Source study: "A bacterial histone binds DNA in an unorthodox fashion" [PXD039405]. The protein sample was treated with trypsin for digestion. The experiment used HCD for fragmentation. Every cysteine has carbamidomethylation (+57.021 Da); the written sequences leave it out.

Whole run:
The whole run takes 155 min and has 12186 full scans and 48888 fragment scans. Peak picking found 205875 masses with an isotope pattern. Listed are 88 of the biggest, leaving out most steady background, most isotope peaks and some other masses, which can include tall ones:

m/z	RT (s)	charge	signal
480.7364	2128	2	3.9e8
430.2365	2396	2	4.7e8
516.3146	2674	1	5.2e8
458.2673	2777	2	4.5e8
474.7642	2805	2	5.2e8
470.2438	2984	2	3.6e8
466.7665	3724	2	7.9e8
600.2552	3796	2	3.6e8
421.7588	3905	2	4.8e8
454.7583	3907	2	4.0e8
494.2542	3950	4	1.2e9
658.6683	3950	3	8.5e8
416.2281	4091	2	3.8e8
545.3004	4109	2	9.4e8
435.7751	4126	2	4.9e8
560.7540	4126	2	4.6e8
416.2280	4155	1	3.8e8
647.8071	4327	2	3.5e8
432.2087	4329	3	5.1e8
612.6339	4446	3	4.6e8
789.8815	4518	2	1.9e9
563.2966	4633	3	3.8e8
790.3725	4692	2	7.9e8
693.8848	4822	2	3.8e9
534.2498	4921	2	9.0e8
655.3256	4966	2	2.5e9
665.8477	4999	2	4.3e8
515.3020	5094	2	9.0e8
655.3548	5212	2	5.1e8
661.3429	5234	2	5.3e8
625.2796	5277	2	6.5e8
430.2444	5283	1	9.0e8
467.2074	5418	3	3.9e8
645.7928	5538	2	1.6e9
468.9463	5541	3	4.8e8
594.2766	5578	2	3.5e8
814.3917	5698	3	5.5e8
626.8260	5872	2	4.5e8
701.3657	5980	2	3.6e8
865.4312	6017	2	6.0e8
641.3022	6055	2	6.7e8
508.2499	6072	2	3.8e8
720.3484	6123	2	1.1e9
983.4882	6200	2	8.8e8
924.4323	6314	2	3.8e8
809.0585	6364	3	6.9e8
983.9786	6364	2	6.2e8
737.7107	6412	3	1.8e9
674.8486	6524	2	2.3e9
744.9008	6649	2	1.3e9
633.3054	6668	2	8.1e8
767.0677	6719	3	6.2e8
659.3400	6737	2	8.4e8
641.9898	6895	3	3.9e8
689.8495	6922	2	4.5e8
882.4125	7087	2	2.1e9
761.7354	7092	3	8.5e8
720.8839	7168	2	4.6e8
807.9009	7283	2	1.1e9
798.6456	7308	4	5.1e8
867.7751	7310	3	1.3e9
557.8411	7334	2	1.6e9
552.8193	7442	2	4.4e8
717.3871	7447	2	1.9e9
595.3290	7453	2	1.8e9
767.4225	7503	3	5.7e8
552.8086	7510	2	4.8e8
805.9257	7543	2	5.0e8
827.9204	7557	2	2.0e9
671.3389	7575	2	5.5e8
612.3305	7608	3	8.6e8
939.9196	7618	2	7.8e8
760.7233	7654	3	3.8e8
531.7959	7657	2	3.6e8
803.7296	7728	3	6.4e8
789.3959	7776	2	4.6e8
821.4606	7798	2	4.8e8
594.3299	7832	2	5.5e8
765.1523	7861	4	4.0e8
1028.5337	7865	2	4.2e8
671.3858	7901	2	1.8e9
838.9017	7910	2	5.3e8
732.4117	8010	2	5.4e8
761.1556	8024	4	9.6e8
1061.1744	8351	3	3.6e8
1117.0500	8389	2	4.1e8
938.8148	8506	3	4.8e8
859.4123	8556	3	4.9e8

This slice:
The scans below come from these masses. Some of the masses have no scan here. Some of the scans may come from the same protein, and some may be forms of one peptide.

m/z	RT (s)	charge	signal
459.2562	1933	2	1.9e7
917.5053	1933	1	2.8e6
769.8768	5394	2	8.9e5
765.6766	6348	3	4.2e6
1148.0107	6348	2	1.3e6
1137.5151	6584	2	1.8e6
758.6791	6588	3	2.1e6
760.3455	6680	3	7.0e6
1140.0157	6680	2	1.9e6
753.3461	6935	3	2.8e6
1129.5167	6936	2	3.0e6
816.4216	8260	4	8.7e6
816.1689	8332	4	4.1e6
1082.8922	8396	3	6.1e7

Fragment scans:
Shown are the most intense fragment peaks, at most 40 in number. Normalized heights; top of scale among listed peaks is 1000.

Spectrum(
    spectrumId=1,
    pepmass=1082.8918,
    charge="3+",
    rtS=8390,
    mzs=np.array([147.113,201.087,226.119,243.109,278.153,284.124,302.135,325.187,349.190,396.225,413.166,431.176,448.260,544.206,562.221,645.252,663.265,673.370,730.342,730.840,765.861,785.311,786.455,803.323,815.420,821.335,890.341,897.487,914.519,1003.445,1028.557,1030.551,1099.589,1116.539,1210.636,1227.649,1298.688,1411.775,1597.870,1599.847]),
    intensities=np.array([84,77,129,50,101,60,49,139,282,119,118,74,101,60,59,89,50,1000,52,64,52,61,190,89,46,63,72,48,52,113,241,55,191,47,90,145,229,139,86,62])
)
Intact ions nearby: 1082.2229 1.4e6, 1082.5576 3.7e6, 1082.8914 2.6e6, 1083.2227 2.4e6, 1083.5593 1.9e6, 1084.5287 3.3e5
Candidate peptides:
1. ETAEMTSASILQNTAVSVLAQANQLPQVAMK picked at isotope +2 (0.95)
Protein: Flagellin (fliC1, Q5W1M9)
Marked peaks: y(6) (673.370) | y(3) (349.190) | y(9) (1028.557) | y(12) (1298.688) | y(10) (1099.589) | y(7) (786.455) | y(11) (1227.649) | y(13) (1411.775) | internal PQV (325.187) | internal PQ (226.119) | internal PQVA (396.225) | b(4)-H2O (413.166) | b(10)-H2O (1003.445) | y(2) (278.153) | y(4) (448.260) | y(11)-NH3 (1210.636) | b(6)-H2O (645.252) | b(8)-H2O (803.323) | y(15) (1597.870) | y(1) (147.113) | internal AE (201.087) | b(4) (431.176) | b(8) (821.335) | b(3)-H2O (284.124) | b(5)-H2O (544.206) | b(5) (562.221) | y(8) (914.519) | b(6) (663.265) | internal QN (243.109) | b(3) (302.135) | y(8)-NH3 (897.487)

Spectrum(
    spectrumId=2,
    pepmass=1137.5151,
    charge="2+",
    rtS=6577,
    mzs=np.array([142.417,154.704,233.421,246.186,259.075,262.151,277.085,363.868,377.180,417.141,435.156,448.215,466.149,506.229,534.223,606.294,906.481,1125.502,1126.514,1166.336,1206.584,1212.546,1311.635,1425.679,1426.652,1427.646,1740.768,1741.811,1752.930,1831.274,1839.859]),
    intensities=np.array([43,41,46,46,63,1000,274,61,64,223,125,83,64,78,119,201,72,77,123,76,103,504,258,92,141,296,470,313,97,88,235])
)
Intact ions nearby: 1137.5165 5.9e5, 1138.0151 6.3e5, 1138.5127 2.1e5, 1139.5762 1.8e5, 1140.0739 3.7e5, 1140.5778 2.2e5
Candidate peptides:
1. M[Oxidation]ESAVSNLDVSYENLSAAN[Deamidated]SR (0.99)
Protein: Flagellin (fliC1, Q5W1M9)
Marked peaks: y(2) (262.151) | y(11) (1212.546) | b(2) (277.085) | y(12) (1311.635) | y(17) (1839.859) | b(4)-H2O (417.141) | y(6) (606.294) | y(13) (1426.652) | b(4) (435.156) | b(5) (534.223) | y(4) (448.215) | a(5) (506.229) | y(10) (1125.502) | y(3) (377.180) | b(2)-H2O (259.075)

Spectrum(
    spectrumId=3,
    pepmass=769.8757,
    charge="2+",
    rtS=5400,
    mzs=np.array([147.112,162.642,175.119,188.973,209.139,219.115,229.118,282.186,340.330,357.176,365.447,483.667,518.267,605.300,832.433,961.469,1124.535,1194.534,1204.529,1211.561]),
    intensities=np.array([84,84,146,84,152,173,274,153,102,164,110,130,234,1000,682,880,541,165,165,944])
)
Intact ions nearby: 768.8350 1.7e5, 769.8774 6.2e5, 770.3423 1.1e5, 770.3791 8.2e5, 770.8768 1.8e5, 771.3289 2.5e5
Candidate peptides:
1. LDVSYENLSAANSR (0.99)
Protein: Flagellin (fliC1, Q5W1M9)
Marked peaks: y(6) (605.300) | y(11) (1211.561) | y(9) (961.469) | y(8) (832.433) | y(10) (1124.535) | b(2) (229.118) | y(5) (518.267) | y(11)-NH3 (1194.534) | internal ENL (357.176) | y(1) (175.119)

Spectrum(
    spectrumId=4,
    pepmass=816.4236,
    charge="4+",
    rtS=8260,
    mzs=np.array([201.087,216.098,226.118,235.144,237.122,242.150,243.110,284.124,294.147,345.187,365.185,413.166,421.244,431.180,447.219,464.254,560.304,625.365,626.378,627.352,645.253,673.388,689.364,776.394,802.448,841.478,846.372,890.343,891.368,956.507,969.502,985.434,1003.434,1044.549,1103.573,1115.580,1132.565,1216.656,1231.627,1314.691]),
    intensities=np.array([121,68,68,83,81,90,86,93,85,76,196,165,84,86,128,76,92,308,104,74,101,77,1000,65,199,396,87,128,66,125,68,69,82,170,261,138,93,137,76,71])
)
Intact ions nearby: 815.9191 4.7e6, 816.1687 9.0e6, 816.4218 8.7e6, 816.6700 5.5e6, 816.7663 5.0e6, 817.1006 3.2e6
Candidate peptides:
1. ETAEMTSASILQNTAVSVLAQANQLPQVAM[Oxidation]K picked at isotope +2 (0.85)
Protein: Flagellin (fliC1, Q5W1M9)
Marked peaks: y(6) (689.364) | y(6)-CH4SO (625.365) | y(7) (802.448) | y(3) (365.185) | y(9) (1044.549) | b(4)-H2O (413.166) | y(10) (1115.580) | b(9)-H2O (890.343) | internal AE (201.087) | b(6)-H2O (645.253) | b(3)-H2O (284.124) | internal LQ (242.150) | internal QN (243.110) | b(4) (431.180) | y(2) (294.147) | b(10)-H2O (1003.434) | y(4) (464.254) | y(6)^2 (345.187) | y(12) (1314.691) | internal NT (216.098) | internal PQ (226.118)

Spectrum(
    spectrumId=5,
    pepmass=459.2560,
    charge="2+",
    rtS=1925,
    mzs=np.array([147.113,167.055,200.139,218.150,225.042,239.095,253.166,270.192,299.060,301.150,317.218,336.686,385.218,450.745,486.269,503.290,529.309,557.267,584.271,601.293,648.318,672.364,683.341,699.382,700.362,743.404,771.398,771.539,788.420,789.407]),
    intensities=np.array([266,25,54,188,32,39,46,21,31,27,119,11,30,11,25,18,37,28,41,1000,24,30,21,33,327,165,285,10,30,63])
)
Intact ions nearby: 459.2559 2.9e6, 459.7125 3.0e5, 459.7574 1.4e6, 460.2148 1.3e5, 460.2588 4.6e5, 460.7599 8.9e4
Candidate peptides:
1. IRDTDVAK (0.99)
Protein: Flagellin (fliC1, Q5W1M9)
Marked peaks: b(5) (601.293) | b(6) (700.362) | b(7) (771.398) | y(1) (147.113) | y(2) (218.150) | a(7) (743.404) | y(3) (317.218) | y(2)-H2O (200.139) | b(2)-NH3 (253.166) | b(5)-NH3 (584.271) | b(3) (385.218) | a(6) (672.364) | b(5)^2 (301.150) | b(4) (486.269) | y(6) (648.318) | b(6)-NH3 (683.341) | b(2) (270.192) | parent-NH3^2 (450.745)

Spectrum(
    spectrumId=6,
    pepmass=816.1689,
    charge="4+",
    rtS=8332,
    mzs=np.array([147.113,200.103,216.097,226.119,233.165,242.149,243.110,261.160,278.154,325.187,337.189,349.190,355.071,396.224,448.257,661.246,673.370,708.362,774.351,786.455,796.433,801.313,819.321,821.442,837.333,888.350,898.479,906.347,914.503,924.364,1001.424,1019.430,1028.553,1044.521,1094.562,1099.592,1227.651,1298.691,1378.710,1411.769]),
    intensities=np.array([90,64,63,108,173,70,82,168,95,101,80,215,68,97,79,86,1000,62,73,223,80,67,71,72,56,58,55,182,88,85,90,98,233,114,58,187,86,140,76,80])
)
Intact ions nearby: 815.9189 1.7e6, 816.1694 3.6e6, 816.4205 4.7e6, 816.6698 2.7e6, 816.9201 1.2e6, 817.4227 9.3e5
Candidate peptides:
1. ETAEM[Oxidation]TSASILQNTAVSVLAQANQLPQVAMK picked at isotope +1 (0.90)
Protein: Flagellin (fliC1, Q5W1M9)
Marked peaks: y(6) (673.370) | y(9) (1028.553) | y(7) (786.455) | y(3) (349.190) | y(10) (1099.592) | b(9)-H2O (906.347) | y(12) (1298.691) | internal PQ (226.119) | internal PQV (325.187) | b(10)-H2O (1019.430) | internal PQVA (396.224) | y(2) (278.154) | y(1) (147.113) | y(8) (914.503) | y(11) (1227.651) | b(6)-H2O (661.246) | b(9) (924.364) | internal QN (243.110) | y(6)^2 (337.189) | y(13) (1411.769) | y(4) (448.257) | b(8)-H2O (819.321) | internal LQ (242.149) | internal AQ (200.103) | internal NT (216.097) | b(8) (837.333)

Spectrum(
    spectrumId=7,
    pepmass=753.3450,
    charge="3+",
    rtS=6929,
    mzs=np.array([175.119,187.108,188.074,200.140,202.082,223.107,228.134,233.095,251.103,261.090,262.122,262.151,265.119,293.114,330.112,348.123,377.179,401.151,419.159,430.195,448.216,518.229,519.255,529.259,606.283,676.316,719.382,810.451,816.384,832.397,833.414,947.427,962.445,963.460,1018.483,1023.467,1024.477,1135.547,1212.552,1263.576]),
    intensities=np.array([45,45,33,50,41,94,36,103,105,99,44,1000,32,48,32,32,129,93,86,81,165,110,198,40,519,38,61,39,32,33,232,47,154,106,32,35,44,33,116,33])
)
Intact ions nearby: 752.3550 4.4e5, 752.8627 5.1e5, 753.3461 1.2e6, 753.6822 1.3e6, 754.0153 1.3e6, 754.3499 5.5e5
Relative to scan 2, the neutral mass is about 16.00 Da lighter. The peaks in common include that scan's y(2), y(3), y(4), y(6) and y(11). Shifted by that mass: scan 2's b(2) to 261.090, b(4) to 419.159, b(5) to 518.229.
Candidate peptides:
1. MESAVSNLDVSYENLSAAN[Deamidated]SR (0.99)
Protein: Flagellin (fliC1, Q5W1M9)
Marked peaks: y(2) (262.151) | y(6) (606.283) | y(8) (833.414) | y(5) (519.255) | y(4) (448.216) | y(9) (962.445) | y(3) (377.179) | y(11) (1212.552) | b(5) (518.229) | internal SY (251.103) | a(2) (233.095) | b(2) (261.090) | internal SY-CO (223.107) | b(4)-H2O (401.151) | b(4) (419.159) | internal SNLD (430.195) | internal NL-CO (200.140) | internal YE (293.114) | b(9) (947.427) | y(1) (175.119) | internal VS (187.108) | internal SN (202.082) | internal NL (228.134) | b(8) (832.397) | b(3) (348.123) | internal YE-CO (265.119) | y(8)-NH3 (816.384) | b(3)-H2O (330.112)

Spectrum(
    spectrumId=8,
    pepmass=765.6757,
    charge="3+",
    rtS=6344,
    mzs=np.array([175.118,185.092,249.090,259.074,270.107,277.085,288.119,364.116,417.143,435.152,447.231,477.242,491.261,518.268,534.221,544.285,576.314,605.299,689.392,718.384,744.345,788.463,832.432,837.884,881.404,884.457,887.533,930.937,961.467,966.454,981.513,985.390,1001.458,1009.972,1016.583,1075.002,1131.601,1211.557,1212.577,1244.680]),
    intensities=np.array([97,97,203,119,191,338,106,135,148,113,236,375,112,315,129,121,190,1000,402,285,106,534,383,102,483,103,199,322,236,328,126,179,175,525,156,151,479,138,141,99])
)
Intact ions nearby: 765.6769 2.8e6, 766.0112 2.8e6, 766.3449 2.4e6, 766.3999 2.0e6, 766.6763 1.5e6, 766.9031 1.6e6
Against scan 2, the neutral mass is about 20.99 Da heavier. The peaks in common include scan 2's b(2), b(4) and b(5).
Candidate peptides:
1. M[Oxidation]ESAVSNLDVSYENLSAANSR with a sodium ion in place of a proton (+21.982 Da); the site is not settled (0.90)
Protein: Flagellin (fliC1, Q5W1M9)
Marked peaks: y(6) (605.299) | y(19)^2 (1009.972) | y(16)^2 (881.404) | y(8) (832.432) | b(2) (277.085) | y(18)^2 (966.454) | y(17)^2 (930.937) | y(5) (518.268) | y(7) (718.384) | y(4) (447.231) | y(9) (961.467) | a(2) (249.090) | internal ESA-H2O (270.107) | b(9) (985.390) | y(19)-NH3^2 (1001.458) | b(4)-H2O (417.143) | y(11) (1211.557) | b(3) (364.116) | b(5) (534.221) | b(2)-H2O (259.074) | b(4) (435.152) | internal ESA (288.119) | parent-CH4SO^3 (744.345) | y(15)^2 (837.884) | y(1) (175.118)

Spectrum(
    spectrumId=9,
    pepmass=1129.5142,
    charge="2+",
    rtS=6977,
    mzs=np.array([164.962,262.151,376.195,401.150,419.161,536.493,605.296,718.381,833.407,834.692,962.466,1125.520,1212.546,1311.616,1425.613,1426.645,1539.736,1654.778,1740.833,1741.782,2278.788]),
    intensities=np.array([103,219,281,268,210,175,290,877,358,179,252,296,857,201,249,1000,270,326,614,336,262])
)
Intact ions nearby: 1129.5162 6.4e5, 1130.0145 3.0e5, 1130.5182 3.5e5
The same neutral mass as scan 7, in a different charge state. A modification may sit on another residue here, which would move the fragments between the two sites. Shared peaks include scan 7's b(4), y(2), y(8), y(9) and y(11).
Candidate peptides:
1. MESAVSNLDVSYEN[Deamidated]LSAANSR (0.99)
Protein: Flagellin (fliC1, Q5W1M9)
Marked peaks: y(13) (1426.645) | y(7) (718.381) | y(11) (1212.546) | y(16) (1740.833) | y(8) (833.407) | y(10) (1125.520) | y(6) (605.296) | y(3) (376.195) | y(14) (1539.736) | b(4)-H2O (401.150) | y(9) (962.466) | b(13) (1425.613) | y(2) (262.151) | b(4) (419.161) | y(12) (1311.616)

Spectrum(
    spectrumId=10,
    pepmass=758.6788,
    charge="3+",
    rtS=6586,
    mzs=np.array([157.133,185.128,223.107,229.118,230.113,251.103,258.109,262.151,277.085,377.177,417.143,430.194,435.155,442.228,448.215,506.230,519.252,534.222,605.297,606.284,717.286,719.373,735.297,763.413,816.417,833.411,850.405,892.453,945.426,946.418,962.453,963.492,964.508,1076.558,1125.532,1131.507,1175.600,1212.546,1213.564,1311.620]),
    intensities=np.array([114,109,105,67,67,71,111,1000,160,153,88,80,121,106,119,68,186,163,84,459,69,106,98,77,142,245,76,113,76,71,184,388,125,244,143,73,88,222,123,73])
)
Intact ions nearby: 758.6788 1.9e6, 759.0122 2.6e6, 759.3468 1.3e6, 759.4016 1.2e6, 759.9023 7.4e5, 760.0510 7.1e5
The same neutral mass as scan 2, in a different charge state and at about the same time. The peaks in common include that scan's b(4), b(5), y(2), y(3), y(4), y(6), y(11) and y(12).
Candidate peptides:
1. M[Oxidation]ESAVSNLDVSYENLSAAN[Deamidated]SR (0.99)
Protein: Flagellin (fliC1, Q5W1M9)
Marked peaks: y(2) (262.151) | y(6) (606.284) | y(8) (833.411) | y(11) (1212.546) | y(5) (519.252) | y(9) (962.453) | b(5) (534.222) | b(2) (277.085) | y(3) (377.177) | b(4) (435.155) | y(4) (448.215) | internal AAN[Deamidated] (258.109) | internal NLDV (442.228) | y(7) (719.373) | internal SY-CO (223.107) | b(7) (735.297) | b(4)-H2O (417.143) | internal SNLD (430.194) | y(9)-NH3 (945.426) | b(11)-H2O (1131.507) | y(12) (1311.620) | internal SY (251.103) | b(7)-H2O (717.286) | a(5) (506.230) | internal SAA (230.113) | internal LD (229.118)

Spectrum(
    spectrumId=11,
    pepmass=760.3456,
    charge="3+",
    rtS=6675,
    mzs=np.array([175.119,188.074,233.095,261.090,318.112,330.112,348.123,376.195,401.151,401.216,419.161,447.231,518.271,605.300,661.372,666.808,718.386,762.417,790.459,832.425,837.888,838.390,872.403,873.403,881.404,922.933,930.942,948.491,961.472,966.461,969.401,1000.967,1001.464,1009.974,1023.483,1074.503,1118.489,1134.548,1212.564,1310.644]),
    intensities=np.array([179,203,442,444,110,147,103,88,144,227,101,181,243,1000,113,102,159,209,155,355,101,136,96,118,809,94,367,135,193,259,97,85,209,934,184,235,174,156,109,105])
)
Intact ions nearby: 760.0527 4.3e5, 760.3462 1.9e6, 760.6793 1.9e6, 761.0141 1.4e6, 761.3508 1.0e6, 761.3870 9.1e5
Against scan 8, this peptide measures about 15.99 Da lighter. Recurring here: that scan's y(7), y(8), y(9), y(15)^2, y(16)^2, y(17)^2, y(18)^2 and y(19)^2. Shifted by that mass: that scan's b(2) to 261.090, b(3) to 348.123, b(4) to 419.161, b(9) to 969.401.
Candidate peptides:
1. MESAVSNLDVSYENLSAANSR with a sodium ion in place of a proton (+21.982 Da); the site is not settled (0.90)
Protein: Flagellin (fliC1, Q5W1M9)
Marked peaks: y(6) (605.300) | y(19)^2 (1009.974) | y(16)^2 (881.404) | b(2) (261.090) | a(2) (233.095) | y(17)^2 (930.942) | y(8) (832.425) | y(18)^2 (966.461) | y(5) (518.271) | y(20)^2 (1074.503) | y(19)-NH3^2 (1001.464) | y(9) (961.472) | y(4) (447.231) | y(1) (175.119) | y(7) (718.386) | b(3)-H2O (330.112) | b(4)-H2O (401.151) | y(15)^2 iso1 (838.390) | y(12) (1310.644) | b(3) (348.123) | b(4) (419.161) | y(15)^2 (837.888) | b(9) (969.401) | y(16)-H2O^2 (872.403) | y(3) (376.195) | y(19)-H2O^2 (1000.967)

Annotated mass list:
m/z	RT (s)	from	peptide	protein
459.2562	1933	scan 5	IRDTDVAK	fliC1
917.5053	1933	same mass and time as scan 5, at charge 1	IRDTDVAK	fliC1
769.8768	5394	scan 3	LDVSYENLSAANSR	fliC1
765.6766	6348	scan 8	M[Oxidation]ESAVSNLDVSYENLSAANSR plus a sodium ion in place of a proton (+21.982 Da), site not determined	fliC1
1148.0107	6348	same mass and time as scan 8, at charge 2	M[Oxidation]ESAVSNLDVSYENLSAANSR with a sodium ion in place of a proton (+21.982 Da); the site is not settled	fliC1
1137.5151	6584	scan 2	M[Oxidation]ESAVSNLDVSYENLSAAN[Deamidated]SR	fliC1
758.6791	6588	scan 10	M[Oxidation]ESAVSNLDVSYENLSAAN[Deamidated]SR	fliC1
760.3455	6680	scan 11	MESAVSNLDVSYENLSAANSR + a sodium ion in place of a proton (+21.982 Da) (site open)	fliC1
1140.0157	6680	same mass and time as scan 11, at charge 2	MESAVSNLDVSYENLSAANSR, carrying a sodium ion in place of a proton (+21.982 Da) at an undetermined site	fliC1
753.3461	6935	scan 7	MESAVSNLDVSYENLSAAN[Deamidated]SR	fliC1
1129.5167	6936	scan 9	MESAVSNLDVSYEN[Deamidated]LSAANSR	fliC1
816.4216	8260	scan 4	ETAEMTSASILQNTAVSVLAQANQLPQVAM[Oxidation]K picked at isotope +2	fliC1
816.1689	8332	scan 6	ETAEM[Oxidation]TSASILQNTAVSVLAQANQLPQVAMK picked at isotope +1	fliC1
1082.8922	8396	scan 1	ETAEMTSASILQNTAVSVLAQANQLPQVAMK picked at isotope +2	fliC1

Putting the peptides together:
- Scans 1, 2, 3, 4, 5, 6, 7, 8, 9, 10 and 11: 4 peptides of Flagellin (fliC1, Q5W1M9). These scans cover residues 213-272 of its 274 residues.